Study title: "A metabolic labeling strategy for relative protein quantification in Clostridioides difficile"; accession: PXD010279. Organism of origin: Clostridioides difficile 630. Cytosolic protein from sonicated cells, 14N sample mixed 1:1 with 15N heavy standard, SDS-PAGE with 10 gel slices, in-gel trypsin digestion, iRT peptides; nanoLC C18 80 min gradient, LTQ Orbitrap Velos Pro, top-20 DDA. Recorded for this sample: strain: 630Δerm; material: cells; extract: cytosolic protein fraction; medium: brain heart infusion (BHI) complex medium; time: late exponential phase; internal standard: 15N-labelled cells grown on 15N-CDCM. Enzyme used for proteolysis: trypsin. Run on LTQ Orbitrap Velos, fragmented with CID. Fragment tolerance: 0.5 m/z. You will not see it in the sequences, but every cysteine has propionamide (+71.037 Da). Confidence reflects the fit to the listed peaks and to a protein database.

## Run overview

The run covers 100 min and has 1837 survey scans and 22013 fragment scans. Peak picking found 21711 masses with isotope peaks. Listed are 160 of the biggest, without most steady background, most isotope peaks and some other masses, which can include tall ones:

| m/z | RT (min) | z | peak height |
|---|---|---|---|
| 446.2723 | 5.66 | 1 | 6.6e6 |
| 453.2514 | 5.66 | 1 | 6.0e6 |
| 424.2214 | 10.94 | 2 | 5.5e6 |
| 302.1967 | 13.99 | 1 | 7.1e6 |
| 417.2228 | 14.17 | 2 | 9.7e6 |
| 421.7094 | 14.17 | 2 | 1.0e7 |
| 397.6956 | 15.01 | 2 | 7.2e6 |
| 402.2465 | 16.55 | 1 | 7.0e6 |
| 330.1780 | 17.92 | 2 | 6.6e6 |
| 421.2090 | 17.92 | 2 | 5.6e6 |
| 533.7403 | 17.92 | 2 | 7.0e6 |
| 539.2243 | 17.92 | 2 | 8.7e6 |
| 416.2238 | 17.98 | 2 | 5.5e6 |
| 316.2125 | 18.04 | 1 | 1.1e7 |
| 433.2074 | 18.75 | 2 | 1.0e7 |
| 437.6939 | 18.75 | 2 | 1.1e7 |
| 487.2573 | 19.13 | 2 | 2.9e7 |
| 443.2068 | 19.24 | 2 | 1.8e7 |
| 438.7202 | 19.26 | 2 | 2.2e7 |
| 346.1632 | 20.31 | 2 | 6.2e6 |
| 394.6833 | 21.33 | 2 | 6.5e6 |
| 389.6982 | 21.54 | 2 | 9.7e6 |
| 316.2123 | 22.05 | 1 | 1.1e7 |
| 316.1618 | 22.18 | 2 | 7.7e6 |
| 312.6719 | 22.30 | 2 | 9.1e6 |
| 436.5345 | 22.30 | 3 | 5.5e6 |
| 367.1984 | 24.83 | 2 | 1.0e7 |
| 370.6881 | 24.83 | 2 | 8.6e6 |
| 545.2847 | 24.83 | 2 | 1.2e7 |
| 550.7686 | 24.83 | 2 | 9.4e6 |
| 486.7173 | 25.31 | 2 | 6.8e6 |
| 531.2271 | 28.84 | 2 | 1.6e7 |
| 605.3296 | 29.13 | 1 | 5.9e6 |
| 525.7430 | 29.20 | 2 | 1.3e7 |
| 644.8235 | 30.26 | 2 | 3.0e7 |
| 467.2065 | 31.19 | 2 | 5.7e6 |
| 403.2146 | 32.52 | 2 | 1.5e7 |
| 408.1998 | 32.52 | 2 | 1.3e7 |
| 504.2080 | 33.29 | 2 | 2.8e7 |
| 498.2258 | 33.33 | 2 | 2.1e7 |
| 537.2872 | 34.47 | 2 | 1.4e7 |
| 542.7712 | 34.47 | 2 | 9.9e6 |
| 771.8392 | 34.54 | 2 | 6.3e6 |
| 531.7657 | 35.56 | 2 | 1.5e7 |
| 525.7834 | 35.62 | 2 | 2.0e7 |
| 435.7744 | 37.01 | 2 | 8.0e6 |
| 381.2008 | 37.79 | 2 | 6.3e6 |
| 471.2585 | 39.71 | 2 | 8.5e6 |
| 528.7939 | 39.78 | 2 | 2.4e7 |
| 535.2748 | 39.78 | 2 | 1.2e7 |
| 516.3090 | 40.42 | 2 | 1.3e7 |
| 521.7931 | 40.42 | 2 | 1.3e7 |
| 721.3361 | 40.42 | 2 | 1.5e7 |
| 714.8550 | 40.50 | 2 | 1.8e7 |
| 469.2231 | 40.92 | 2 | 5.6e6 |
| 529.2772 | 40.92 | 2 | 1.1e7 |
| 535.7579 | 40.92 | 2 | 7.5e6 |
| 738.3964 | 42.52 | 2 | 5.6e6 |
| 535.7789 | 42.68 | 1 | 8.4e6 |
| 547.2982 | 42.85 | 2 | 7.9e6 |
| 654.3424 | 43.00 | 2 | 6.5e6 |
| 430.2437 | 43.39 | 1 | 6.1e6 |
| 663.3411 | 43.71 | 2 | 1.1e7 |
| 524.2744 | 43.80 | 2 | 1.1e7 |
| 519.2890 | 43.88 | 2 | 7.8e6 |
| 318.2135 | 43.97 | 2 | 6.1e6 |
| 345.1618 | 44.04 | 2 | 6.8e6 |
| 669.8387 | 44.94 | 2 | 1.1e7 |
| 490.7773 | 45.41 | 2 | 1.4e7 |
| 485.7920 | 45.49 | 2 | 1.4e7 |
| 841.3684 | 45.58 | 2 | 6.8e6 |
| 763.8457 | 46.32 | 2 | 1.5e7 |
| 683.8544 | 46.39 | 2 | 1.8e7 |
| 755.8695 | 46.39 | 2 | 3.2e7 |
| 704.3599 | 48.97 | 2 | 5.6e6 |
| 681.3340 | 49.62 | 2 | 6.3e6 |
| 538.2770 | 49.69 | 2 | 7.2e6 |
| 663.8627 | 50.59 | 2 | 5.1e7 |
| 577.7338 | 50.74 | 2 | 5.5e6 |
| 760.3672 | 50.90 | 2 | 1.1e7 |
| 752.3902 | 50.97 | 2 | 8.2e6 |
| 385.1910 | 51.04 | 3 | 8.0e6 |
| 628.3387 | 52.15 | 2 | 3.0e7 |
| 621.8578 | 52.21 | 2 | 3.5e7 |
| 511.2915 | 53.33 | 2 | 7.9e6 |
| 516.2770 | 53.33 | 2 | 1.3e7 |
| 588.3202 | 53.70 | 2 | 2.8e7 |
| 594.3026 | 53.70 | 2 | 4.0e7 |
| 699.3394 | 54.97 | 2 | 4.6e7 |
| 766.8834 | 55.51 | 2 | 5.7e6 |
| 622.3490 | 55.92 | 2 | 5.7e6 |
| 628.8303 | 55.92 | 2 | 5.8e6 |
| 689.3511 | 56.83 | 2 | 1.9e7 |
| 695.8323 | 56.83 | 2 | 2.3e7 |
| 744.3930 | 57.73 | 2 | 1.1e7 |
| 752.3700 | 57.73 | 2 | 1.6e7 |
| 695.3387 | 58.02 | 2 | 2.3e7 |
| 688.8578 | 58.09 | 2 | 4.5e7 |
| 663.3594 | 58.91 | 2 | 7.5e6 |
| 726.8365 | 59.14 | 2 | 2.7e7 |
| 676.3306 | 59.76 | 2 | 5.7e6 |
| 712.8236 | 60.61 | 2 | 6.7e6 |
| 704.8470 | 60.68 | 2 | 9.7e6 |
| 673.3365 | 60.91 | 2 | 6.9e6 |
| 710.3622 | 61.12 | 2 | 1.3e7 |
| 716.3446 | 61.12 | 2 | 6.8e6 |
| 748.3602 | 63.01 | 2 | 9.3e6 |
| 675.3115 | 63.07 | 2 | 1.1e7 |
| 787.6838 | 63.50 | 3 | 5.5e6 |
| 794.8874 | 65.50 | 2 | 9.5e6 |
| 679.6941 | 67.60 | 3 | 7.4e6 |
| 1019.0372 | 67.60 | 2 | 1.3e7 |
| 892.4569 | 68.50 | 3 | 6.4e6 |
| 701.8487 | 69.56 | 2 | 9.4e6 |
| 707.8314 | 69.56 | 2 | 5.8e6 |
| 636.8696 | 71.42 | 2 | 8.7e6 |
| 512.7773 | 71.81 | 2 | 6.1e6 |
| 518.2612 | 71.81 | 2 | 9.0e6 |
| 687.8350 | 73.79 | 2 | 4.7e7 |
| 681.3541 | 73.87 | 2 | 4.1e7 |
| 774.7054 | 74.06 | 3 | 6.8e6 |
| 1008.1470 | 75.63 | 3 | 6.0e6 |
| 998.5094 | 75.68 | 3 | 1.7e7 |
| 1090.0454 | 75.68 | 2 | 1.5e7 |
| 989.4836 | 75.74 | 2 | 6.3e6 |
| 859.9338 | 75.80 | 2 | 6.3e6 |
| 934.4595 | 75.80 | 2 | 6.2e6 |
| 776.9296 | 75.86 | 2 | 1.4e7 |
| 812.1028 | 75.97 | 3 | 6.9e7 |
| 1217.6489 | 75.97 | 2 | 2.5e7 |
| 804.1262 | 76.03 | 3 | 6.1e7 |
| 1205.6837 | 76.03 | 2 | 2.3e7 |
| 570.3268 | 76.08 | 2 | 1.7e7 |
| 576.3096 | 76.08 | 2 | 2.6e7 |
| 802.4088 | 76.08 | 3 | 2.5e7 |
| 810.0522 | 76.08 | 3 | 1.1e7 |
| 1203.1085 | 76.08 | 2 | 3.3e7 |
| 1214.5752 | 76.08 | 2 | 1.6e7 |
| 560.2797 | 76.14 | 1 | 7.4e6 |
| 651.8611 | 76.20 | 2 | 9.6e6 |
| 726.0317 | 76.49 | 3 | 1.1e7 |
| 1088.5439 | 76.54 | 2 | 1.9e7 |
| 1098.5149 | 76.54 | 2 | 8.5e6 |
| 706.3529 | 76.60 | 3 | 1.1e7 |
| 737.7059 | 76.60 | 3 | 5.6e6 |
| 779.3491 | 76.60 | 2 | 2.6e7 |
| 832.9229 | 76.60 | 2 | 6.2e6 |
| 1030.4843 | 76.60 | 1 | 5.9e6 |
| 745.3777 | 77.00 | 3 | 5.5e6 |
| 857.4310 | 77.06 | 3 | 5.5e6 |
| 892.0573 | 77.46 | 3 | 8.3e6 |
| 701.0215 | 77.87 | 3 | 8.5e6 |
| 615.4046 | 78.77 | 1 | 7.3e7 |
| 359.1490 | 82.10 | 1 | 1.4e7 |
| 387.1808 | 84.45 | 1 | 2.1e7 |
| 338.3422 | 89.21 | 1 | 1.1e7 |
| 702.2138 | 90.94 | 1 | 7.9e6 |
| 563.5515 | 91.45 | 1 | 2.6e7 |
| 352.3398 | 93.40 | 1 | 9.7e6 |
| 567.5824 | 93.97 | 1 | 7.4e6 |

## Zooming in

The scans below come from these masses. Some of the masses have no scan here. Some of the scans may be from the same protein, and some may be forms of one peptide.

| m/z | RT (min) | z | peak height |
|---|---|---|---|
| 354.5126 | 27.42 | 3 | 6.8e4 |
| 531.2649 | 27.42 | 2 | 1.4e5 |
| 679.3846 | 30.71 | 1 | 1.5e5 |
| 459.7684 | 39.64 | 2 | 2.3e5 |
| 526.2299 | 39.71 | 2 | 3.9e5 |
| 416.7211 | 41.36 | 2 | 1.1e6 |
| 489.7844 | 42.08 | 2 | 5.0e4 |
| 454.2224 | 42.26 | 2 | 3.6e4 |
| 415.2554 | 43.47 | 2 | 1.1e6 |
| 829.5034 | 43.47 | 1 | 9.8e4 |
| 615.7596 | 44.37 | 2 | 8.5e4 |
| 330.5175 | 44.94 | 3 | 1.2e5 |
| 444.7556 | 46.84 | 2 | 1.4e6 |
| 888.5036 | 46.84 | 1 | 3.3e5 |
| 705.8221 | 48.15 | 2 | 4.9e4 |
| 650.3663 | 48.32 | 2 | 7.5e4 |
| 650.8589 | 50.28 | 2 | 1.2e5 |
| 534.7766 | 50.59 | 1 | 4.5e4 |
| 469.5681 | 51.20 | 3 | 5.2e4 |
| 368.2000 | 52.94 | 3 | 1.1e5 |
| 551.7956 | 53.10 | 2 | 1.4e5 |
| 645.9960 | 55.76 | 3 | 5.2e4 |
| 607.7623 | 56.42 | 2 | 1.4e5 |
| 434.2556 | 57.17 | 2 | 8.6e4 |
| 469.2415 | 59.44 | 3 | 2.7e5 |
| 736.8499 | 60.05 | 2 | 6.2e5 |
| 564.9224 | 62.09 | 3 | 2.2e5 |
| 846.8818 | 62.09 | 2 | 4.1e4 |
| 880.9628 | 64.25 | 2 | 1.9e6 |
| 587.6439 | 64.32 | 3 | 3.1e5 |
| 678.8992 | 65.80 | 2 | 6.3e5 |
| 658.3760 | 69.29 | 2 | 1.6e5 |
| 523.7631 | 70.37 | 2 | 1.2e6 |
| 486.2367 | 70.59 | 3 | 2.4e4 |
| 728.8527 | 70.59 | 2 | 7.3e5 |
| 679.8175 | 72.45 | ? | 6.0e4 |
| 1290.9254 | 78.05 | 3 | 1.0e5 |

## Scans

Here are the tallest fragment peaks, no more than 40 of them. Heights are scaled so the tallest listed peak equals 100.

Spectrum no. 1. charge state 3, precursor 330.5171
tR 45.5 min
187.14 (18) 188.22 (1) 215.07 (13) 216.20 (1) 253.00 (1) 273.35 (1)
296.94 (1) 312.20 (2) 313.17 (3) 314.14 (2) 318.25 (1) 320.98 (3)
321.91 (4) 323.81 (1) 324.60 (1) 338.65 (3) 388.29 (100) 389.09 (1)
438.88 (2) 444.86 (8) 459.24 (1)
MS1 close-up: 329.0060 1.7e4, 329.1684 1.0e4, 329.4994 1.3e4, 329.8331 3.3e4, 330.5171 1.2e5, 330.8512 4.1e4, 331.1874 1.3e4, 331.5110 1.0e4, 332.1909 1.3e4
Best match: TLVDRETR (90%)
From: Alanine--tRNA ligase (alaS, Q18BE7)
Peak annotations: 388.29 (y6^2); 187.14 (a2); 215.07 (b2 or b4^2); 444.86 (y7^2); 338.65 (y5^2)

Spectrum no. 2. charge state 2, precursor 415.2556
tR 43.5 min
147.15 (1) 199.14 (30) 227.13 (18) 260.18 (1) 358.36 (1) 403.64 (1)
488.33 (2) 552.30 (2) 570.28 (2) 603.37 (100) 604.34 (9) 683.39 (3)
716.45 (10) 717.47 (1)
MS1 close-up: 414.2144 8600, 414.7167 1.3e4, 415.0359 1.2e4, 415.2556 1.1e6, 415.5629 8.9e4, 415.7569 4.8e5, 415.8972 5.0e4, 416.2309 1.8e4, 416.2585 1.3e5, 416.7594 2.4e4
Best match: LIDEVIK (98%)
From: Alanine--tRNA ligase (alaS, Q18BE7)
Peak annotations: 603.37 (y5); 199.14 (a2); 227.13 (b2); 716.45 (y6); 604.34 (y5 13C); 683.39 (b6); 552.30 (b5-H2O); 570.28 (b5); 717.47 (y6 13C); 260.18 (y2); 147.15 (y1)

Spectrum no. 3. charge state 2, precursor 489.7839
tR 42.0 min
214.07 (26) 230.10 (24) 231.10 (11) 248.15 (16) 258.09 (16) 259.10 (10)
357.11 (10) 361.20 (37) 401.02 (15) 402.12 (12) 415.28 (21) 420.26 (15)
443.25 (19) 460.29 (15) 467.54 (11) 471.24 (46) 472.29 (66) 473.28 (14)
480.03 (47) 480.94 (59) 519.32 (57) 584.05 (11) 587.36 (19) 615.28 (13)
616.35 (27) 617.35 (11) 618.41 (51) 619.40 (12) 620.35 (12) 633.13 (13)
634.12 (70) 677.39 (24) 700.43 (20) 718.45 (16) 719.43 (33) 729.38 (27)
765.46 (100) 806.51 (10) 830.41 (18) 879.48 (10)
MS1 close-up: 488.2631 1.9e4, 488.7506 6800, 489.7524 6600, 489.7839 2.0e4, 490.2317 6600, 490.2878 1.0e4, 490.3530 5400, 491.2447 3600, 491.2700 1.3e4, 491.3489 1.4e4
Best match: VNFVVTATK (99%)
From: Alanine--tRNA ligase (alaS, Q18BE7)
Peak annotations: 765.46 (y7); 480.94 (precursor-H2O^2); 519.32 (y5); 618.41 (y6); 361.20 (b3); 214.07 (b2); 443.25 (b4-NH3); 248.15 (y2); 420.26 (y4); 460.29 (b4); 619.40 (y6 13C); 879.48 (y8)

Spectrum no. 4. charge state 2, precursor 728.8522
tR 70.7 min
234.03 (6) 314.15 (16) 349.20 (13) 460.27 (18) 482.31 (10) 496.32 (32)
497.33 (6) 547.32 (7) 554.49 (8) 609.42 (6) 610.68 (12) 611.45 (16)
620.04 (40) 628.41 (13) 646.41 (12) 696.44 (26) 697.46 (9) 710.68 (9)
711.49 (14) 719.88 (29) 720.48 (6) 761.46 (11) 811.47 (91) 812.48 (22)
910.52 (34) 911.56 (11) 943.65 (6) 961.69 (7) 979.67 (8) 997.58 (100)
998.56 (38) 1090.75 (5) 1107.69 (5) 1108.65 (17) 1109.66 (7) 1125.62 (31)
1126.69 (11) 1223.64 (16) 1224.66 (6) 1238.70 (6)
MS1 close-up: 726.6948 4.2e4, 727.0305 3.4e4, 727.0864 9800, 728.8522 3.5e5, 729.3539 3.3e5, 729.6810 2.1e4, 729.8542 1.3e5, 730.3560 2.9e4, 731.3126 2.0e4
Best match: MSLQSVDSIFDSK (99%)
From: Alanine--tRNA ligase (alaS, Q18BE7)
Peak annotations: 997.58 (y9); 811.47 (y7); 620.04 (y11^2); 998.56 (y9 13C); 910.52 (y8); 496.32 (y4); 1125.62 (y10); 719.88 (precursor-H2O^2); 696.44 (y6); 812.48 (y7 13C); 460.27 (b4); 1108.65 (b10); 314.15 (b3-H2O); 1223.64 (b11); 349.20 (y3); 628.41 (b6-H2O); 646.41 (b6); 911.56 (y8 13C); 1126.69 (y10 13C); 761.46 (b7); 697.46 (y6 13C); 554.49 (y10-H2O^2); 979.67 (y9-H2O); 961.69 (b9); 1109.66 (b10 13C); 547.32 (b5); 1238.70 (y11); 497.33 (y4 13C); 943.65 (b9-H2O); 609.42 (y5); 1224.66 (b11 13C); 1090.75 (b10-H2O); 1107.69 (y10-H2O)

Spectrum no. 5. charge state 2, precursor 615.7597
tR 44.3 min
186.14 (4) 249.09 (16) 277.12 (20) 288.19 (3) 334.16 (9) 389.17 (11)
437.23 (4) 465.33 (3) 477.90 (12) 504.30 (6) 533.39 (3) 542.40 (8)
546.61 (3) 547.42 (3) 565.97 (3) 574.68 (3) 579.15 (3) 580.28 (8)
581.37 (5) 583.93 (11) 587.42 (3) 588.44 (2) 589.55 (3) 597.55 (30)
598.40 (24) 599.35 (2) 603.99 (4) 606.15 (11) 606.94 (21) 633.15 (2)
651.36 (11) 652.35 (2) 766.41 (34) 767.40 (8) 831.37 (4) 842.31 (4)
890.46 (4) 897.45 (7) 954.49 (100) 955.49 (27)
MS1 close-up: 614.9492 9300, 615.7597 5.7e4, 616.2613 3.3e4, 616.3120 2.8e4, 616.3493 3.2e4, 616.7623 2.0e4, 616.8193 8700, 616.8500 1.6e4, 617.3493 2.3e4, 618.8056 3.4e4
Best match: FEGMDM[Oxidation]DTLR (99%)
From: Alanine--tRNA ligase (alaS, Q18BE7)
Peak annotations: 954.49 (y8); 766.41 (y6); 955.49 (y8 13C); 606.94 (precursor-H2O^2); 277.12 (b2); 249.09 (a2); 477.90 (y8^2); 389.17 (y3); 651.36 (y5); 334.16 (b3); 767.40 (y6 13C); 542.40 (y9^2); 580.28 (b5); 897.45 (y7); 504.30 (y4); 842.31 (b7); 437.23 (a4); 465.33 (b4); 288.19 (y2); 652.35 (y5 13C)

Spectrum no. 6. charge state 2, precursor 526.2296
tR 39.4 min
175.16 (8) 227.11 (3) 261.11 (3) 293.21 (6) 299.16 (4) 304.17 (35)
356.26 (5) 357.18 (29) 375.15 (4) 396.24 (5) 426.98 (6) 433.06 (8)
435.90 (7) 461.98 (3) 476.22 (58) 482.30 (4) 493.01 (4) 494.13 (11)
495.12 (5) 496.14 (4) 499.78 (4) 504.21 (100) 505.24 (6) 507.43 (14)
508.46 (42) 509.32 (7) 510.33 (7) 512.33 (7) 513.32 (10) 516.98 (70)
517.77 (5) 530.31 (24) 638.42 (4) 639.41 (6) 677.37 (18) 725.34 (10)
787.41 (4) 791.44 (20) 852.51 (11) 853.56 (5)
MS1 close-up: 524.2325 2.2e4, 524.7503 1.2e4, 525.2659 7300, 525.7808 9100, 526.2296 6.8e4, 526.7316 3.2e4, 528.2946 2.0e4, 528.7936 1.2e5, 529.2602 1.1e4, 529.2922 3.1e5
Best match: EMNFPEER (99%)
From: Alanine--tRNA ligase (alaS, Q18BE7)
Peak annotations: 504.21 (b4-H2O); 516.98 (precursor-H2O^2); 304.17 (y2); 357.18 (b3-H2O); 530.31 (y4); 791.44 (y6); 677.37 (y5); 513.32 (y4-NH3); 175.16 (y1); 512.33 (y4-H2O); 396.24 (y6^2); 375.15 (b3); 261.11 (b2)

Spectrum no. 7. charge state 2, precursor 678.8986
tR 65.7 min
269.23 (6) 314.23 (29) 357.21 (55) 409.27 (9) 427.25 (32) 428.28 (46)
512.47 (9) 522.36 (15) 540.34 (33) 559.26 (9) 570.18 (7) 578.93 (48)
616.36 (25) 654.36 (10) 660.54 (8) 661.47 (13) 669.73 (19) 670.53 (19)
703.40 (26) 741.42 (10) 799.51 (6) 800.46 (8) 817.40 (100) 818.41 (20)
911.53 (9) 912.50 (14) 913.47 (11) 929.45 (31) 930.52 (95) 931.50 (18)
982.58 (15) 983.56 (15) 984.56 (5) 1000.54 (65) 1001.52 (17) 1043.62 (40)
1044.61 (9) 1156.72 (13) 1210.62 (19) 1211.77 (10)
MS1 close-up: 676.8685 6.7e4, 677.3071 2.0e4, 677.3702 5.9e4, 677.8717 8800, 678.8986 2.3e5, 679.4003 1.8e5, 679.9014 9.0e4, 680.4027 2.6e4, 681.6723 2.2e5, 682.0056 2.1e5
Best match: SLLLINSGMAPLK (99%)
From: Alanine--tRNA ligase (alaS, Q18BE7)
Peak annotations: 817.40 (y8); 930.52 (y9); 1000.54 (b10); 357.21 (y3); 578.93 (y11^2); 428.28 (y4); 1043.62 (y10); 540.34 (b5); 427.25 (b4); 929.45 (b9); 314.23 (b3); 703.40 (y7); 616.36 (y6); 818.41 (y8 13C); 669.73 (precursor-H2O^2); 1210.62 (b12); 931.50 (y9 13C); 1001.52 (b10 13C); 982.58 (b10-H2O); 522.36 (b5-H2O); 912.50 (b9-NH3 or y9-H2O); 1156.72 (y11); 741.42 (b7); 654.36 (b6); 1211.77 (b12 13C); 1044.61 (y10 13C); 409.27 (b4-H2O); 911.53 (b9-H2O); 559.26 (y5); 800.46 (y8-NH3); 799.51 (y8-H2O)

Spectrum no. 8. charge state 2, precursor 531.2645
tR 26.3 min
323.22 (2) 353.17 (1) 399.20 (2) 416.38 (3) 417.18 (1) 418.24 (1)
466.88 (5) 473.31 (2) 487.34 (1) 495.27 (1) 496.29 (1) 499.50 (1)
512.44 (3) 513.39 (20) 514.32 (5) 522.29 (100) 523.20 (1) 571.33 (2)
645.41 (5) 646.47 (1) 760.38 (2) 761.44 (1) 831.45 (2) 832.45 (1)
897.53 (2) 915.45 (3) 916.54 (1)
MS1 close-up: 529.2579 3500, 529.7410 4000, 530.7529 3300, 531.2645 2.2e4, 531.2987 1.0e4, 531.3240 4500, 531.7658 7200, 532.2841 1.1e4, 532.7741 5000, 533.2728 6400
Best match: ETADNLRDK (99%)
From: Alanine--tRNA ligase (alaS, Q18BE7)
Peak annotations: 522.29 (precursor-H2O^2); 513.39 (y4-H2O); 645.41 (y5); 466.88 (y8^2); 416.38 (y7^2); 323.22 (y5^2); 831.45 (y7); 418.24 (y3); 832.45 (y7 13C); 646.47 (y5 13C)

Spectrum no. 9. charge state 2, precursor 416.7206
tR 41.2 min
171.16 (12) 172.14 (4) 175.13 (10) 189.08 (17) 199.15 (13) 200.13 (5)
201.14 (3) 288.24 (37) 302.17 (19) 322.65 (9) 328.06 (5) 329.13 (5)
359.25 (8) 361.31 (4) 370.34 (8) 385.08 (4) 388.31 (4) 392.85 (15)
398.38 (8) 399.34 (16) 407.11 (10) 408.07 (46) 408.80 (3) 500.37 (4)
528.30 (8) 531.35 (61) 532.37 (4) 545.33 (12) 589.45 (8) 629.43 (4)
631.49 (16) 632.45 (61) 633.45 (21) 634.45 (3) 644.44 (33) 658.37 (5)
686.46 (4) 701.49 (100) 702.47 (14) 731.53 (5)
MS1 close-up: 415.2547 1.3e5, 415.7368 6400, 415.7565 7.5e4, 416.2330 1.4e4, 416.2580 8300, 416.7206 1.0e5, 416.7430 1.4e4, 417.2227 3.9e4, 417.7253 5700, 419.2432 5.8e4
Best match: MGLNEIR (95%)
From: Alanine--tRNA ligase (alaS, Q18BE7)
Peak annotations: 701.49 (y6); 531.35 (y4); 408.07 (precursor-H2O^2); 288.24 (y2); 644.44 (y5); 302.17 (b3); 189.08 (b2); 399.34 (y3-H2O or b4-NH3); 702.47 (y6 13C); 171.16 (b2-H2O); 545.33 (b5); 175.13 (y1); 322.65 (y5^2); 528.30 (b5-NH3); 658.37 (b6); 532.37 (y4 13C); 388.31 (a4)

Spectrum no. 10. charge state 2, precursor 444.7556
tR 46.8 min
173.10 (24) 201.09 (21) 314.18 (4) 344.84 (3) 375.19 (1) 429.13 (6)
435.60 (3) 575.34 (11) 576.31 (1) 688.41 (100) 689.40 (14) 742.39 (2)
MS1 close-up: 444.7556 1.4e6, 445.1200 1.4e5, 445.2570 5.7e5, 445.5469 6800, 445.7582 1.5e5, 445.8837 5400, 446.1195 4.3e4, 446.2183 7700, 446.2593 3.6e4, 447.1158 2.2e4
Best match: SILEAVEK (99%)
From: Alanine--tRNA ligase (alaS, Q18BE7)
Peak annotations: 688.41 (y6); 173.10 (a2); 201.09 (b2); 689.40 (y6 13C); 575.34 (y5); 429.13 (y4-NH3); 314.18 (b3); 435.60 (precursor-H2O^2); 344.84 (y6^2); 742.39 (b7); 375.19 (y3); 576.31 (y5 13C)

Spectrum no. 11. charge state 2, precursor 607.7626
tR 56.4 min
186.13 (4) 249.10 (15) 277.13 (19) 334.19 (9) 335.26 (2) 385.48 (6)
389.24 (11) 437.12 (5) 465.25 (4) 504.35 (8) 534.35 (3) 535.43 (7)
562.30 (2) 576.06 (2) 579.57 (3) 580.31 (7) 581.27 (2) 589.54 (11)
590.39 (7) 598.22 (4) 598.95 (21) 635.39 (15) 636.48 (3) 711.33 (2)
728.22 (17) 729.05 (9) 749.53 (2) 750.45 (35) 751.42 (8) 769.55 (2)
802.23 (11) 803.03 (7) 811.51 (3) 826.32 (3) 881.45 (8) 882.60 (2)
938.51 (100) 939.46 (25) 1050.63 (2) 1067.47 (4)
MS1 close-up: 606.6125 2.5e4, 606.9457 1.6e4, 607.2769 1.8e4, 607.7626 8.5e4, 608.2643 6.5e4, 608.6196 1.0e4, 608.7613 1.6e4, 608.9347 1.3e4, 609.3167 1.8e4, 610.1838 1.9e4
Relative to scan 5, this peptide measures about 15.99 Da lighter. The peaks in common include scan 5's b2, b3, b4, b5, y3 and y4. Shifted by that mass: that scan's b7 to 826.32, y5 to 635.39, y6 to 750.45, y7 to 881.45, y8 to 938.51.
Best match: FEGMDMDTLR (99%)
From: Alanine--tRNA ligase (alaS, Q18BE7)
Peak annotations: 938.51 (y8); 750.45 (y6); 939.46 (y8 13C); 598.95 (precursor-H2O^2); 277.13 (b2); 249.10 (a2); 635.39 (y5); 389.24 (y3); 334.19 (b3); 881.45 (y7); 751.42 (y6 13C); 504.35 (y4); 580.31 (b5); 437.12 (a4); 465.25 (b4); 1067.47 (y9); 636.48 (y5 13C); 826.32 (b7); 534.35 (y9^2); 711.33 (b6); 562.30 (b5-H2O); 882.60 (y7 13C); 581.27 (b5 13C)

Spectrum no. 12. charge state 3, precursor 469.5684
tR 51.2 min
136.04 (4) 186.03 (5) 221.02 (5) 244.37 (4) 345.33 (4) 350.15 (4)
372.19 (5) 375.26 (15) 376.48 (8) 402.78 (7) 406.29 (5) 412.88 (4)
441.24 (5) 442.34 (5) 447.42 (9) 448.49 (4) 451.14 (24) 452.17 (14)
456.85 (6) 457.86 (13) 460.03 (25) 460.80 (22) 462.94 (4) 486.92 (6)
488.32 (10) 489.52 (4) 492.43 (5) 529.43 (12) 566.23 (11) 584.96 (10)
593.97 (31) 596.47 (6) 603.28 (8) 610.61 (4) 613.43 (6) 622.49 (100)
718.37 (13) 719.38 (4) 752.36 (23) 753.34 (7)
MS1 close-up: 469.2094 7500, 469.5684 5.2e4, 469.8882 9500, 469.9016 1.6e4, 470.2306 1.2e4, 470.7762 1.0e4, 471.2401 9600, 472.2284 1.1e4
Best match: YGENPKN[Deamidated]DISIR (95%)
From: Alanine--tRNA ligase (alaS, Q18BE7)
Peak annotations: 622.49 (y11^2); 593.97 (y10^2); 460.03 (b8^2); 451.14 (b8-H2O^2); 375.26 (y3); 718.37 (y6); 529.43 (y9^2); 584.96 (y10-H2O^2); 488.32 (y4); 603.28 (y5); 402.78 (b7^2); 221.02 (b2); 719.38 (y6 13C); 489.52 (y4 13C); 345.33 (b6^2); 350.15 (b3)

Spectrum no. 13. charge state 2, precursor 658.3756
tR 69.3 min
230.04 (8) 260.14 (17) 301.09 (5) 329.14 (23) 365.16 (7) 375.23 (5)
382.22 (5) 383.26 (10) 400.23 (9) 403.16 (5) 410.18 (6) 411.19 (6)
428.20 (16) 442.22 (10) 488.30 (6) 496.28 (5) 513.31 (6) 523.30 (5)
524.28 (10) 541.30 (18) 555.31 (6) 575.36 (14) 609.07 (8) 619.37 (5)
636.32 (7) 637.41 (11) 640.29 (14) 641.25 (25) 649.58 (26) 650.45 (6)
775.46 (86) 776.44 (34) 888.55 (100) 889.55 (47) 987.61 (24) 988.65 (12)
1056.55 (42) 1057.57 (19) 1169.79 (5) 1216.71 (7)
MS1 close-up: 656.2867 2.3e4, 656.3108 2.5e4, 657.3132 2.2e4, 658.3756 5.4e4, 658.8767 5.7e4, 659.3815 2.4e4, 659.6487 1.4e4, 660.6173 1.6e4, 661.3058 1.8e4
Best match: VN[Deamidated]NVILSSLDIK (75%) / VNN[Deamidated]VILSSLDIK (25%)
The peaks do not settle the modification site.
From: Alanine--tRNA ligase (alaS, Q18BE7)
Peak annotations, assuming the first: 888.55 (y8); 775.46 (y7); 889.55 (y8 13C); 1056.55 (b10); 776.44 (y7 13C); 649.58 (precursor-H2O^2); 987.61 (y9); 329.14 (b3); 1057.57 (b10 13C); 541.30 (b5); 260.14 (y2); 428.20 (b4); 575.36 (y5); 988.65 (y9 13C); 637.41 (b6-NH3); 524.28 (b5-NH3); 400.23 (a4); 609.07 (y11^2); 1216.71 (y11); 636.32 (b6-H2O); 411.19 (b4-NH3); 410.18 (b4-H2O); 513.31 (a5); 488.30 (y4); 375.23 (y3); 301.09 (a3); 523.30 (b5-H2O); 1169.79 (b11)

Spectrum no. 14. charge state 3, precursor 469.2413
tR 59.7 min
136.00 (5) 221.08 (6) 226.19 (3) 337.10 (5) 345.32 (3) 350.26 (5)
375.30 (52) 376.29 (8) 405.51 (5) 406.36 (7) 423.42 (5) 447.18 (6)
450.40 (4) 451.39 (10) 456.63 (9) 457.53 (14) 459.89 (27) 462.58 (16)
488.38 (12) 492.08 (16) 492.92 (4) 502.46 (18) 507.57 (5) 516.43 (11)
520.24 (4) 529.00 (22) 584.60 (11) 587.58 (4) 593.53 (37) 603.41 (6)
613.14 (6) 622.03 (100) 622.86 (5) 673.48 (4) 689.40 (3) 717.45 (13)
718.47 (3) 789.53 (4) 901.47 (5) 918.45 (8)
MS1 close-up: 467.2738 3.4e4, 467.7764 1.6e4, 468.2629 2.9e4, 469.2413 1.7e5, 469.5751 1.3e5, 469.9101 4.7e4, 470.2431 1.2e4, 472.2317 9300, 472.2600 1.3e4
Compared with scan 12, the neutral mass is about 0.98 Da lighter. Recurring here: that scan's b6^2, b8^2, y3, y4, y5, y9^2, y10^2 and y11^2.
Best match: YGENPKNDISIR (99%)
From: Alanine--tRNA ligase (alaS, Q18BE7)
Peak annotations: 622.03 (y11^2); 375.30 (y3); 593.53 (y10^2); 459.89 (b8^2); 529.00 (y9^2); 717.45 (y6); 488.38 (y4); 516.43 (b9^2); 584.60 (y10-H2O^2); 918.45 (b8); 376.29 (y3 13C); 603.41 (y5); 221.08 (b2); 447.18 (b4-NH3); 423.42 (y7^2); 689.40 (b6); 718.47 (y6 13C); 345.32 (b6^2)

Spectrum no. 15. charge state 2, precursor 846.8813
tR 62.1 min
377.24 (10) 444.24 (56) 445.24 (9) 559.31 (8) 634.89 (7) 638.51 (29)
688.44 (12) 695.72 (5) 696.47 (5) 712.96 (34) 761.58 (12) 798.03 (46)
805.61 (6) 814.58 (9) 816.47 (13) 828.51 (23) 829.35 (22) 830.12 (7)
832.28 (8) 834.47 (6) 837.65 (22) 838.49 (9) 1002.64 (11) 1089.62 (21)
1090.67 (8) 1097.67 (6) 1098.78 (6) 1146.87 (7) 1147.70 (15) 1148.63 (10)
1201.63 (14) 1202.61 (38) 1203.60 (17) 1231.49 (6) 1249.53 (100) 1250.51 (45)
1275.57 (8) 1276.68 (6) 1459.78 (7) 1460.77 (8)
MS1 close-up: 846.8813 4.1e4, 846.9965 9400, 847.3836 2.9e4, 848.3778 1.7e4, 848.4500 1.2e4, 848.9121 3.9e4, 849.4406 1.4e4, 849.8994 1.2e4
Best match: GNMDGESWKEDPLSK (99%)
From: Alanine--tRNA ligase (alaS, Q18BE7)
Peak annotations: 1249.53 (b11); 444.24 (y4); 1250.51 (b11 13C); 638.51 (y11^2); 1089.62 (y9); 1201.63 (y10-NH3); 816.47 (y7); 761.58 (y13^2); 688.44 (y6); 1002.64 (y8); 445.24 (y4 13C); 1275.57 (y11); 1090.67 (y9 13C); 559.31 (y5); 1459.78 (b13); 1231.49 (b11-H2O); 1276.68 (y11 13C); 695.72 (y12^2)

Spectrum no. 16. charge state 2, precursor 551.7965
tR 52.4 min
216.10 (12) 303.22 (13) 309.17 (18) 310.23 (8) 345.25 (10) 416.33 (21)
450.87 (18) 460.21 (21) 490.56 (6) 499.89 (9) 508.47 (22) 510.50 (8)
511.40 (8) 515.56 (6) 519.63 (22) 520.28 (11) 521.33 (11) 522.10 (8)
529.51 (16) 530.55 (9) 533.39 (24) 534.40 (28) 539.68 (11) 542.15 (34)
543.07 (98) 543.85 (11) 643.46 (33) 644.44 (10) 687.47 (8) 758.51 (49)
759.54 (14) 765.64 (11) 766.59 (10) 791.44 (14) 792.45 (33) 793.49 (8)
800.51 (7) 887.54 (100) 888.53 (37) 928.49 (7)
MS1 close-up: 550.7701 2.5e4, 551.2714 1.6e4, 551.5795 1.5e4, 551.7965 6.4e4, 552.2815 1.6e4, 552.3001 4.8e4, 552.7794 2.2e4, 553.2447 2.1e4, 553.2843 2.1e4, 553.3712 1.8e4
Best match: SKEDNLIQR (99%)
From: Alanine--tRNA ligase (alaS, Q18BE7)
Peak annotations: 887.54 (y7); 543.07 (precursor-H2O^2); 758.51 (y6); 888.53 (y7 13C); 643.46 (y5); 508.47 (y8^2); 460.21 (b4); 416.33 (y3); 529.51 (y4); 759.54 (y6 13C); 303.22 (y2); 216.10 (b2); 644.44 (y5 13C); 345.25 (b3); 511.40 (y4-H2O); 687.47 (b6); 928.49 (b8); 800.51 (b7)

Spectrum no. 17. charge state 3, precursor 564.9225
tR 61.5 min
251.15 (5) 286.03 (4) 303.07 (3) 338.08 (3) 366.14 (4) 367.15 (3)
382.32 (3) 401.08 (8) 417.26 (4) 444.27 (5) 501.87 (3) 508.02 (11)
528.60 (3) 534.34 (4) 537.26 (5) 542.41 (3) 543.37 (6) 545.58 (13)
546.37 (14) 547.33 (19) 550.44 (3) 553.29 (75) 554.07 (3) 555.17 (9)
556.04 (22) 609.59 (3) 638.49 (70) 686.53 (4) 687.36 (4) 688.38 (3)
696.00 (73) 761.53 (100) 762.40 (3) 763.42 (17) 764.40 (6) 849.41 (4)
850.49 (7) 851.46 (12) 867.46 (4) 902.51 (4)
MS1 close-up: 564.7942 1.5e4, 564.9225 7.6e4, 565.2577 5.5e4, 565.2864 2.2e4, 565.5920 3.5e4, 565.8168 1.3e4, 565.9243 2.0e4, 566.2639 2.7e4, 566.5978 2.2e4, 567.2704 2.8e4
The same neutral mass as scan 15, at another charge. The peaks in common include that scan's y4, y11^2, y12^2 and y13^2.
Best match: GNMDGESWKEDPLSK (99%)
From: Alanine--tRNA ligase (alaS, Q18BE7)
Peak annotations: 761.53 (y13^2); 696.00 (y12^2); 638.49 (y11^2); 546.37 (y14^3); 545.58 (y9^2); 508.02 (y13^3); 444.27 (y4); 303.07 (b3); 501.87 (y8^2)

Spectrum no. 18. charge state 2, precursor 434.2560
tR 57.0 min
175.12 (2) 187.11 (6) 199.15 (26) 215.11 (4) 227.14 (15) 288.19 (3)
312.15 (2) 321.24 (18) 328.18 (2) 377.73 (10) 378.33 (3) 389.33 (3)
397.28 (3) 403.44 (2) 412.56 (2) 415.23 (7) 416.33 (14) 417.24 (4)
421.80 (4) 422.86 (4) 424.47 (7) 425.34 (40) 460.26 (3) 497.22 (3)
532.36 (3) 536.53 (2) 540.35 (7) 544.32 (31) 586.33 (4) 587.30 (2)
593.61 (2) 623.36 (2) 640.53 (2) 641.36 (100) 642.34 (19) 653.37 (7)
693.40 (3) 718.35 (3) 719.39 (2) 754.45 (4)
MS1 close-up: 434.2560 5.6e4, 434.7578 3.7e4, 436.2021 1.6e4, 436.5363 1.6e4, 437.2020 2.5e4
Best match: IITDHIR (99%)
From: Alanine--tRNA ligase (alaS, Q18BE7)
Peak annotations: 641.36 (y5); 199.15 (a2); 642.34 (y5 13C); 321.24 (y5^2); 227.14 (b2); 377.73 (y6^2); 540.35 (y4); 754.45 (y6); 288.19 (y2); 693.40 (b6); 328.18 (b3); 175.12 (y1); 623.36 (y5-H2O)

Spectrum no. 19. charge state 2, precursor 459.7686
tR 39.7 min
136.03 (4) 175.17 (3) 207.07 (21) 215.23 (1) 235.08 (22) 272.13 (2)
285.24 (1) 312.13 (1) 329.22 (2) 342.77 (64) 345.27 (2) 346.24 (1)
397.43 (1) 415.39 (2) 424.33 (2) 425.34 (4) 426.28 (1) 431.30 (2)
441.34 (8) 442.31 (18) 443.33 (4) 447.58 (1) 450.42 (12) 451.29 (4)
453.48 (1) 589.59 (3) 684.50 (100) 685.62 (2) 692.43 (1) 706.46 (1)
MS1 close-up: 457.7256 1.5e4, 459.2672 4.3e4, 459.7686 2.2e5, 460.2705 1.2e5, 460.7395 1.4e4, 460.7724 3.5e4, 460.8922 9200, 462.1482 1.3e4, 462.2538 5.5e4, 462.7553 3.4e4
Best match: AYPVLVEK (55%)
From: Alanine--tRNA ligase (alaS, Q18BE7), if the peptide is right
Peak annotations: 684.50 (y6); 342.77 (y6^2); 235.08 (b2); 207.07 (a2); 450.42 (precursor-H2O^2); 136.03 (Y immonium); 431.30 (b4); 685.62 (y6 13C)

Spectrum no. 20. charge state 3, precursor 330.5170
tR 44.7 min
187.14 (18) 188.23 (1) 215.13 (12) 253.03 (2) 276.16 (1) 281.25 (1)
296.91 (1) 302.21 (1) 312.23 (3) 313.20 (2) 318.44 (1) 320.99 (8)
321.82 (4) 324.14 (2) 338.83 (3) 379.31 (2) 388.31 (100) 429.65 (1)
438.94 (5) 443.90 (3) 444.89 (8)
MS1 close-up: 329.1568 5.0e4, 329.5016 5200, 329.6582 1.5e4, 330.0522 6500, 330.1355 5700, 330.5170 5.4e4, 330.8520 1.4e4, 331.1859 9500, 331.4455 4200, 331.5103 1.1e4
Same precursor as scan 1. Recurring here: scan 1's y5^2, y6^2 and y7^2.
Best match: TLVDRETR (99%)
From: Alanine--tRNA ligase (alaS, Q18BE7)
Peak annotations: 388.31 (y6^2); 187.14 (a2); 215.13 (b2 or b4^2); 444.89 (y7^2); 338.83 (y5^2)

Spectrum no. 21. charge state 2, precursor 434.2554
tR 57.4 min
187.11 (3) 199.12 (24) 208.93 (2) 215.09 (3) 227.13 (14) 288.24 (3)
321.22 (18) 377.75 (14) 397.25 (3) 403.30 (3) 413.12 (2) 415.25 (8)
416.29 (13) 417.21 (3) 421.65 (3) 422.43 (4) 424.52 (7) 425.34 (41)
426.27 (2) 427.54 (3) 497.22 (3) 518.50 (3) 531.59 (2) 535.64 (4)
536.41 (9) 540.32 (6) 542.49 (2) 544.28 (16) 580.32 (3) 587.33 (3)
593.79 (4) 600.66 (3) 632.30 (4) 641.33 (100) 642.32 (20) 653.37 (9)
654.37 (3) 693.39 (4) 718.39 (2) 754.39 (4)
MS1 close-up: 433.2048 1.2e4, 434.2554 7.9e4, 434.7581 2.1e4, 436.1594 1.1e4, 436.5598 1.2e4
Same precursor as scan 18 and at about the same time. The peaks in common include scan 18's b2, b6, y2, y4, y5, y5^2, y6 and y6^2.
Best match: IITDHIR (99%)
From: Alanine--tRNA ligase (alaS, Q18BE7)
Peak annotations: 641.33 (y5); 199.12 (a2); 642.32 (y5 13C); 321.22 (y5^2); 227.13 (b2); 377.75 (y6^2); 415.25 (a4); 540.32 (y4); 693.39 (b6); 754.39 (y6); 288.24 (y2); 580.32 (b5)

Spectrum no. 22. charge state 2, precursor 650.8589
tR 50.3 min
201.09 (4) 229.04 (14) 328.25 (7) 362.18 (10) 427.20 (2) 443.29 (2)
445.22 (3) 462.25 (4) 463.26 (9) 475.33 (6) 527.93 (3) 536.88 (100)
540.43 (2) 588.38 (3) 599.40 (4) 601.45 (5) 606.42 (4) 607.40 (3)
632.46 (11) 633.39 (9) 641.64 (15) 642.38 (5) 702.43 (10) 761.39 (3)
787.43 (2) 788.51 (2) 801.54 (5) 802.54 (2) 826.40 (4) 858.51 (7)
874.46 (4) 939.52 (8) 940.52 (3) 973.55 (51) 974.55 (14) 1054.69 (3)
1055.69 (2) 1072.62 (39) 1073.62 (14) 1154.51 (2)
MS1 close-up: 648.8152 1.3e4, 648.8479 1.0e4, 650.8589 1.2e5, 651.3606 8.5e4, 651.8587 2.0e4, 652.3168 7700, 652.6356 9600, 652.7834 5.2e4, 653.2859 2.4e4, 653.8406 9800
Best match: VEVN[Deamidated]GVNLITNK (99%)
From: Alanine--tRNA ligase (alaS, Q18BE7)
Peak annotations: 536.88 (y10^2); 973.55 (y9); 1072.62 (y10); 641.64 (precursor-H2O^2); 974.55 (y9 13C); 229.04 (b2); 1073.62 (y10 13C); 362.18 (y3); 702.43 (y6); 939.52 (b9); 858.51 (y8); 328.25 (b3); 475.33 (y4); 801.54 (y7); 601.45 (y11^2); 599.40 (b6); 201.09 (a2); 826.40 (b8); 940.52 (b9 13C); 1054.69 (y10-H2O); 588.38 (y5); 443.29 (b4); 1154.51 (b11); 802.54 (y7 13C); 1055.69 (y10-H2O 13C)

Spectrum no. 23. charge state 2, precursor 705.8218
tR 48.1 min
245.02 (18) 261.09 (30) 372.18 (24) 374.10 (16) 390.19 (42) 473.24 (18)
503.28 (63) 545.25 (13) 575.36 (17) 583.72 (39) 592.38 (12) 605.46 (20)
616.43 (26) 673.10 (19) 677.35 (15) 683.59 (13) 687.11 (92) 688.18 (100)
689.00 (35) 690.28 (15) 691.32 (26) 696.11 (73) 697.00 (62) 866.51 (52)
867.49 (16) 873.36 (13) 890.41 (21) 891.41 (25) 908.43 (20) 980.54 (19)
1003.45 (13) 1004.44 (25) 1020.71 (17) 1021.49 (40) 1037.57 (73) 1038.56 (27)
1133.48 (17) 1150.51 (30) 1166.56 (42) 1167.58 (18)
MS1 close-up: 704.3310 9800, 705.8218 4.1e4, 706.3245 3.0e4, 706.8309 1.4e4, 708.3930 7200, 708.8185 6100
Best match: DEEGNYSLLENK (99%)
From: Alanine--tRNA ligase (alaS, Q18BE7)
Peak annotations: 1037.57 (y9); 503.28 (y4); 866.51 (y7); 390.19 (y3); 1166.56 (y10); 1021.49 (b9); 583.72 (y10^2); 1150.51 (b10); 261.09 (y2); 1038.56 (y9 13C); 616.43 (y5); 691.32 (b6-NH3); 891.41 (b8-NH3); 1004.44 (b9-NH3); 372.18 (y3-H2O); 890.41 (b8-H2O); 908.43 (b8); 980.54 (y8); 1167.58 (y10 13C); 245.02 (b2); 1133.48 (b10-NH3); 867.49 (y7 13C); 374.10 (b3); 690.28 (b6-H2O); 1003.45 (b9-H2O); 545.25 (b5)

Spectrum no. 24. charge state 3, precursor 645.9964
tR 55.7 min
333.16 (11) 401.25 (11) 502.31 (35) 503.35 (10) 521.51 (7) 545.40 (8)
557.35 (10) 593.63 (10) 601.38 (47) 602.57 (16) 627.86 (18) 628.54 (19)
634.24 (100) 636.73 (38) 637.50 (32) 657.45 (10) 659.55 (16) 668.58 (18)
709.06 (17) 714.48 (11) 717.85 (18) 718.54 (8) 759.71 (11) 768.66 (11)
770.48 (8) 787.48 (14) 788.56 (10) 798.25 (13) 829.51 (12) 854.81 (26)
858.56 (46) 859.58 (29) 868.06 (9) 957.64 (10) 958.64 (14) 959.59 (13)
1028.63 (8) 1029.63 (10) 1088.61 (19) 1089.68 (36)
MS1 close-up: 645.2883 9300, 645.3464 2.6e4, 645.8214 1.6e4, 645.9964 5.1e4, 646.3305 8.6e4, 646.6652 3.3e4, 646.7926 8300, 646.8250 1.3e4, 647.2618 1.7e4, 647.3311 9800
Best match: EVLGEHVN[Deamidated]QAGSLVTPER (70%) / EVLGEHVNQ[Deamidated]AGSLVTPER (15%)
The peaks do not settle the modification site.
From: Alanine--tRNA ligase (alaS, Q18BE7)
Peak annotations, assuming the first: 601.38 (y5); 858.56 (y8); 636.73 (y12^2); 502.31 (y4); 859.58 (y8 13C); 854.81 (y16^2); 717.85 (b14^2); 668.58 (b13^2); 709.06 (b14-H2O^2); 602.57 (y5 13C); 659.55 (b13-H2O^2); 798.25 (y15^2); 401.25 (y3); 768.66 (b15^2); 333.16 (b6^2); 714.48 (y6); 503.35 (y4 13C)

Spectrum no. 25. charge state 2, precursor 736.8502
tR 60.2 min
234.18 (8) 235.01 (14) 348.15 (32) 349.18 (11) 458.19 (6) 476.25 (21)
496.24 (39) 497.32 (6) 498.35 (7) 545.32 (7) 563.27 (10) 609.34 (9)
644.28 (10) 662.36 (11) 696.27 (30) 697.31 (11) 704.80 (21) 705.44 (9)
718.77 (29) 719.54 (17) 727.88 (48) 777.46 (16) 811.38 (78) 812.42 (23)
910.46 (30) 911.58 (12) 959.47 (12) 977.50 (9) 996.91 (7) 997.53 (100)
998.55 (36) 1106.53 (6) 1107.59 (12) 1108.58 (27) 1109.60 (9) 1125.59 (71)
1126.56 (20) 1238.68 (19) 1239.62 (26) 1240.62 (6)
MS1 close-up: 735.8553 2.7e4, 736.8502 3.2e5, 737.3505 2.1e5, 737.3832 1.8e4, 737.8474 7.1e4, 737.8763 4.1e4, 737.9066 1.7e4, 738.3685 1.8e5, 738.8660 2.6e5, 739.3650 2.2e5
Against scan 4, this peptide measures about 16.00 Da heavier. Shared peaks include scan 4's y4, y5, y6, y7, y8, y9, y10 and y11. Shifted by that mass: scan 4's b4 to 476.25, b5 to 563.27, b6 to 662.36, b7 to 777.46, b9 to 977.50.
Best match: M[Oxidation]SLQSVDSIFDSK (99%)
From: Alanine--tRNA ligase (alaS, Q18BE7)
Peak annotations: 997.53 (y9); 811.38 (y7); 1125.59 (y10); 727.88 (precursor-H2O^2); 496.24 (y4); 998.55 (y9 13C); 348.15 (b3); 910.46 (y8); 696.27 (y6); 1108.58 (y10-NH3); 1239.62 (b11); 812.42 (y7 13C); 476.25 (b4); 1126.56 (y10 13C); 1238.68 (y11); 777.46 (b7); 235.01 (b2); 959.47 (b9-H2O); 911.58 (y8 13C); 1107.59 (y10-H2O or b10-NH3); 697.31 (y6 13C); 662.36 (b6); 349.18 (y3); 563.27 (b5); 644.28 (b6-H2O); 1109.60 (y10-NH3 13C); 977.50 (b9); 609.34 (y5); 234.18 (y2); 545.32 (b5-H2O); 497.32 (y4 13C); 458.19 (b4-H2O); 1106.53 (b10-H2O); 1240.62 (b11 13C)

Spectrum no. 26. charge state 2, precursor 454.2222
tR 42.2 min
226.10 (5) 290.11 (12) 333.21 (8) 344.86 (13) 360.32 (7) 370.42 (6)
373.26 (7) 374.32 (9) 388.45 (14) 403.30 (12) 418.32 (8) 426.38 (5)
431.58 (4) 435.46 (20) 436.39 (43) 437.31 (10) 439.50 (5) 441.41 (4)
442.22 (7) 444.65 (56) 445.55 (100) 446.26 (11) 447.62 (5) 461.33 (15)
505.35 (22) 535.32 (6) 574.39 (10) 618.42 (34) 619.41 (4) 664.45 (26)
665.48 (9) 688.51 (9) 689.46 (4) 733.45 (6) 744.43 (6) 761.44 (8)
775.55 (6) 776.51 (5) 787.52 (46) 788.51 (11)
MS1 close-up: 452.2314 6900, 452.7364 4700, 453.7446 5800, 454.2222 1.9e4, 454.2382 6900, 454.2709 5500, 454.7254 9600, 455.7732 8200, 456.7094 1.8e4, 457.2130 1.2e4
Best match: CDIMNIK (99%)
From: Alanine--tRNA ligase (alaS, Q18BE7)
Peak annotations: 445.55 (precursor-H2O^2); 618.42 (y5); 505.35 (y4); 403.30 (b3); 290.11 (b2); 374.32 (y3); 761.44 (b6); 744.43 (b6-NH3); 733.45 (y6); 619.41 (y5 13C)

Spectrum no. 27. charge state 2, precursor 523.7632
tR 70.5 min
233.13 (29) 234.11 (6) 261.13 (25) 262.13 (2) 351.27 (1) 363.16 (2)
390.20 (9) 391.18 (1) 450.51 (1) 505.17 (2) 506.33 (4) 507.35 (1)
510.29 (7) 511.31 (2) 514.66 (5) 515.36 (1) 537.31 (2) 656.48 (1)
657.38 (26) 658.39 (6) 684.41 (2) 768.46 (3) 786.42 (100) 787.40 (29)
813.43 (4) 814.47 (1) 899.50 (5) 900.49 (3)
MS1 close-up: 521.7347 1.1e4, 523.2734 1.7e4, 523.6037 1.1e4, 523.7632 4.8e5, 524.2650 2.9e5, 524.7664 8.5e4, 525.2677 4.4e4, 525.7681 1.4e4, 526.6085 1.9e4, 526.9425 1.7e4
Best match: FLEFFESK (99%)
From: Alanine--tRNA ligase (alaS, Q18BE7)
Peak annotations: 786.42 (y6); 233.13 (a2); 787.40 (y6 13C); 657.38 (y5); 261.13 (b2); 390.20 (b3); 510.29 (y4); 658.39 (y5 13C); 514.66 (precursor-H2O^2); 899.50 (y7); 813.43 (b6); 768.46 (y6-H2O); 900.49 (b7); 537.31 (b4); 684.41 (b5); 511.31 (y4 13C); 391.18 (b3 13C); 814.47 (b6 13C)

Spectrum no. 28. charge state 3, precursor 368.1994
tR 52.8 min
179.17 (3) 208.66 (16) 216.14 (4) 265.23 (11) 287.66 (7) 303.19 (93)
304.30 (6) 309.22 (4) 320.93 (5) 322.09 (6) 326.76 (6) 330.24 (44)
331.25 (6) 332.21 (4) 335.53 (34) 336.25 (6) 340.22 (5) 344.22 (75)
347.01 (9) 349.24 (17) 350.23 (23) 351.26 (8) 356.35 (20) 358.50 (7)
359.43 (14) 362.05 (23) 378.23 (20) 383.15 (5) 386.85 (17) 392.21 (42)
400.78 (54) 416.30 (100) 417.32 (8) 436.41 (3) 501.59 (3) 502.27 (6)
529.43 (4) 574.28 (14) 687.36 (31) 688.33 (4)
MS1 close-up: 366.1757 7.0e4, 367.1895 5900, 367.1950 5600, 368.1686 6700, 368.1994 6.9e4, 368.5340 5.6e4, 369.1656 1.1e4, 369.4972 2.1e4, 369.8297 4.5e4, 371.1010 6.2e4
Same neutral mass as scan 16, at another charge and at about the same time. Recurring here: that scan's b2, b6, y2, y3 and y4.
Best match: SKEDNLIQR (99%)
From: Alanine--tRNA ligase (alaS, Q18BE7)
Peak annotations: 416.30 (y3); 303.19 (y2); 344.22 (b6^2); 400.78 (b7^2); 687.36 (b6); 208.66 (y3^2); 574.28 (b5); 265.23 (y4^2); 417.32 (y3 13C); 287.66 (b5^2); 688.33 (b6 13C); 529.43 (y4); 216.14 (b2)

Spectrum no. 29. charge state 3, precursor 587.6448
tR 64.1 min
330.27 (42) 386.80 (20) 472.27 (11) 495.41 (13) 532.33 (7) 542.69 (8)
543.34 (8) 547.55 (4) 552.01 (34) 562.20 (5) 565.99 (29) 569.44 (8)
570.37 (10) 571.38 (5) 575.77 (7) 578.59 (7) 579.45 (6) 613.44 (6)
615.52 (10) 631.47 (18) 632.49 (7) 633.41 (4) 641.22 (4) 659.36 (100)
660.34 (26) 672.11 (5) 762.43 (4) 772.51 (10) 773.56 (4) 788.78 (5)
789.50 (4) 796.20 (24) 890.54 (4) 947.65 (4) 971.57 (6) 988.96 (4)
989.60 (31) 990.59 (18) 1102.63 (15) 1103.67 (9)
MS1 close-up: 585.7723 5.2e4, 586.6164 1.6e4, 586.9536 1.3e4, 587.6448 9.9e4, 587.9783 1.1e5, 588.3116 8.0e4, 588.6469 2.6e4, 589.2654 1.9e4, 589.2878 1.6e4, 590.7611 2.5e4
Best match: AVTFLVSDGVLPSNEGR (99%)
From: Alanine--tRNA ligase (alaS, Q18BE7)
Peak annotations: 659.36 (y6); 330.27 (y6^2); 552.01 (b11^2); 989.60 (b10); 565.99 (y11^2); 660.34 (y6 13C); 796.20 (y15^2); 386.80 (y7^2); 631.47 (b6); 990.59 (b10 13C); 1102.63 (b11); 495.41 (b10^2); 772.51 (y7); 615.52 (y12^2); 1103.67 (b11 13C); 632.49 (b6 13C); 532.33 (b5); 613.44 (b6-H2O); 971.57 (b10-H2O); 562.20 (y5); 672.11 (y13^2); 773.56 (y7 13C); 890.54 (b9)

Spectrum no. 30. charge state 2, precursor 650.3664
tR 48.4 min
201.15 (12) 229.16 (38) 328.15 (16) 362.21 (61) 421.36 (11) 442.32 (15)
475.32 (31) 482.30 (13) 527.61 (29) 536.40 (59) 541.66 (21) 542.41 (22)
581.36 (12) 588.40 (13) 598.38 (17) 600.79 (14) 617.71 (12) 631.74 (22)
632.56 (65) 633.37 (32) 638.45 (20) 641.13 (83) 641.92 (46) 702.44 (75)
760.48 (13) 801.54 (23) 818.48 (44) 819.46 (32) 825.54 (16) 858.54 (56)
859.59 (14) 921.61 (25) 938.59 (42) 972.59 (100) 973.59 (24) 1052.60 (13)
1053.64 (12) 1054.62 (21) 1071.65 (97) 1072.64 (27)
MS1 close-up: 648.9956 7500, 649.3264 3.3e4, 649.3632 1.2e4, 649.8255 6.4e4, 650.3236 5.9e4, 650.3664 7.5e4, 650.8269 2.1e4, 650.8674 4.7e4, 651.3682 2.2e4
Relative to scan 22, the neutral mass is about 0.98 Da lighter. Recurring here: that scan's b3, y3, y4, y5, y6, y7, y8 and y10^2.
Best match: VEVNGVNLITNK (99%)
From: Alanine--tRNA ligase (alaS, Q18BE7)
Peak annotations: 972.59 (y9); 1071.65 (y10); 641.13 (precursor-H2O^2); 702.44 (y6); 362.21 (y3); 536.40 (y10^2); 858.54 (y8); 938.59 (b9); 229.16 (b2); 475.32 (y4); 1072.64 (y10 13C); 921.61 (b9-NH3); 973.59 (y9 13C); 801.54 (y7); 1054.62 (y10-NH3); 598.38 (b6); 825.54 (b8); 328.15 (b3); 442.32 (b4); 600.79 (y11^2); 859.59 (y8 13C); 588.40 (y5); 482.30 (b5-NH3); 581.36 (b6-NH3); 201.15 (a2)

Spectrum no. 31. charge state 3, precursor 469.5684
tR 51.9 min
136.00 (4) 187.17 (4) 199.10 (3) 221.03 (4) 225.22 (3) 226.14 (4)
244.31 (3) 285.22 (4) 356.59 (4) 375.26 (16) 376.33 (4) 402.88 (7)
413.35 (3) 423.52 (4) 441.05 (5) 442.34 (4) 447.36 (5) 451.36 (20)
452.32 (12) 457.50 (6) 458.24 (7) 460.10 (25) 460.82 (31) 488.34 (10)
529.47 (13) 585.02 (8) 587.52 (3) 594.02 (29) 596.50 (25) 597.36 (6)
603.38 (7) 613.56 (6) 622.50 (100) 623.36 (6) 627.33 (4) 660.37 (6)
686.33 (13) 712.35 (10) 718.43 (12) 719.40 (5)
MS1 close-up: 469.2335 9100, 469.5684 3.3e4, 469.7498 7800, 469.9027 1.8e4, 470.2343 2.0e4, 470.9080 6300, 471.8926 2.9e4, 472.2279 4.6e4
The same precursor as scan 12. Shared peaks include scan 12's b8^2, y3, y4, y5, y6, y9^2, y10^2 and y11^2.
Best match: YGENPKN[Deamidated]DISIR (90%) / YGEN[Deamidated]PKNDISIR (5%)
The peaks do not settle the modification site.
From: Alanine--tRNA ligase (alaS, Q18BE7)
Peak annotations, assuming the first: 622.50 (y11^2); 594.02 (y10^2); 460.10 (b8^2); 451.36 (b8-H2O^2); 375.26 (y3); 529.47 (y9^2); 718.43 (y6); 488.34 (y4); 585.02 (y10-H2O^2); 603.38 (y5); 402.88 (b7^2); 719.40 (y6 13C); 221.03 (b2); 376.33 (y3 13C)

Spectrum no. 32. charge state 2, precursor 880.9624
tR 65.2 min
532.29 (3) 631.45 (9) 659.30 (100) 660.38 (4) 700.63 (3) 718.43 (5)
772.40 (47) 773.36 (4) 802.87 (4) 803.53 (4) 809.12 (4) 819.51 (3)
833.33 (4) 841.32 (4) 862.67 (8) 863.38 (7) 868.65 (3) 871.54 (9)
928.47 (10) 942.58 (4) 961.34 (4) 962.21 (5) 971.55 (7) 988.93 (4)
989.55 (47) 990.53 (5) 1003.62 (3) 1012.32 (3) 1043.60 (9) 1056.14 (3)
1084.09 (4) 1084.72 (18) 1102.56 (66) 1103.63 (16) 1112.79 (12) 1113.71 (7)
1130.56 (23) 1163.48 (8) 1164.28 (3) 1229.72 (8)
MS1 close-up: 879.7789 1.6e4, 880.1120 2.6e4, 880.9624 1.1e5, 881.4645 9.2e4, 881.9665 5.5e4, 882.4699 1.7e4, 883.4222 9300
Same neutral mass as scan 29, in a different charge state. Recurring here: that scan's b5, b6, b10, b11, y6 and y7.
Best match: AVTFLVSDGVLPSNEGR (90%)
From: Alanine--tRNA ligase (alaS, Q18BE7)
Peak annotations: 659.30 (y6); 1102.56 (b11); 989.55 (b10); 772.40 (y7); 1130.56 (y11); 1084.72 (b11-H2O); 1103.63 (b11 13C); 928.47 (y9); 1043.60 (y10); 631.45 (b6); 871.54 (y8); 1229.72 (y12); 971.55 (b10-H2O); 718.43 (b7); 990.53 (b10 13C); 773.36 (y7 13C); 833.33 (b8); 660.38 (y6 13C); 532.29 (b5)

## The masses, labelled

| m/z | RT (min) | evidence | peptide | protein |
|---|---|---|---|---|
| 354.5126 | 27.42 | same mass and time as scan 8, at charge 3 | ETADNLRDK | alaS |
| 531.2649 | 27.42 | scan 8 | ETADNLRDK | alaS |
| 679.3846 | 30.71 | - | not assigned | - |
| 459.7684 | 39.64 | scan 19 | AYPVLVEK (uncertain) | alaS, if the peptide is right |
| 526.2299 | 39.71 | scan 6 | EMNFPEER | alaS |
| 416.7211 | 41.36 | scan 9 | MGLNEIR | alaS |
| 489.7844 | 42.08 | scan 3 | VNFVVTATK | alaS |
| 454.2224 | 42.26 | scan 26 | CDIMNIK | alaS |
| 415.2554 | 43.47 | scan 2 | LIDEVIK | alaS |
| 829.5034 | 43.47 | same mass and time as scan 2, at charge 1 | LIDEVIK | alaS |
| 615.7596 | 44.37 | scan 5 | FEGMDM[Oxidation]DTLR | alaS |
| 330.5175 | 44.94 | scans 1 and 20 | TLVDRETR | alaS |
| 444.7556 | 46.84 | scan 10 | SILEAVEK | alaS |
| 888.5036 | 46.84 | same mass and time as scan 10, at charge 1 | SILEAVEK | alaS |
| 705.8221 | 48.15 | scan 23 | DEEGNYSLLENK | alaS |
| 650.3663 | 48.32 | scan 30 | VEVNGVNLITNK | alaS |
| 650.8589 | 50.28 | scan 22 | VEVN[Deamidated]GVNLITNK | alaS |
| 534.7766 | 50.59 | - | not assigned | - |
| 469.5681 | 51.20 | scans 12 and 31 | YGENPKN[Deamidated]DISIR | alaS |
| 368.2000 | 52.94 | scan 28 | SKEDNLIQR | alaS |
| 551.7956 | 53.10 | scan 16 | SKEDNLIQR | alaS |
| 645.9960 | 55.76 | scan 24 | EVLGEHVN[Deamidated]QAGSLVTPER (site uncertain) | alaS |
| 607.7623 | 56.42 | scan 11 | FEGMDMDTLR | alaS |
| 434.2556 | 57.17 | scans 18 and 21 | IITDHIR | alaS |
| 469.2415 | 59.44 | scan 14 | YGENPKNDISIR | alaS |
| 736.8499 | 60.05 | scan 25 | M[Oxidation]SLQSVDSIFDSK | alaS |
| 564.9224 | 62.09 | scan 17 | GNMDGESWKEDPLSK | alaS |
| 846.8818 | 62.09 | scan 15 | GNMDGESWKEDPLSK | alaS |
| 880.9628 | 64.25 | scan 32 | AVTFLVSDGVLPSNEGR | alaS |
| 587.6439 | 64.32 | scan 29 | AVTFLVSDGVLPSNEGR | alaS |
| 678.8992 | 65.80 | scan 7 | SLLLINSGMAPLK | alaS |
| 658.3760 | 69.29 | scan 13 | VN[Deamidated]NVILSSLDIK (site uncertain) | alaS |
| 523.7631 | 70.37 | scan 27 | FLEFFESK | alaS |
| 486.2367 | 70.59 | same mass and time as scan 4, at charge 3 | MSLQSVDSIFDSK | alaS |
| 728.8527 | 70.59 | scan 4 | MSLQSVDSIFDSK | alaS |
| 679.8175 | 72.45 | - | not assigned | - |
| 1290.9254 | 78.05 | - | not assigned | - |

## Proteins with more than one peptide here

- Scans 1, 2, 3, 4, 5, 6, 7, 8, 9, 10, 11, 12, 13, 14, 15, 16, 17, 18, 20, 21, 22, 23, 24, 25, 26, 27, 28, 29, 30, 31 and 32: 21 peptides of Alanine--tRNA ligase (alaS, Q18BE7). These scans cover residues 4-10, 13-20, 37-49, 141-148, 210-221, 250-257, 263-298, 326-332, 436-450, 552-559, 578-595, 618-636, 725-733, 755-798 and 814-822 of its 879 residues. Scan 19 may belong here too.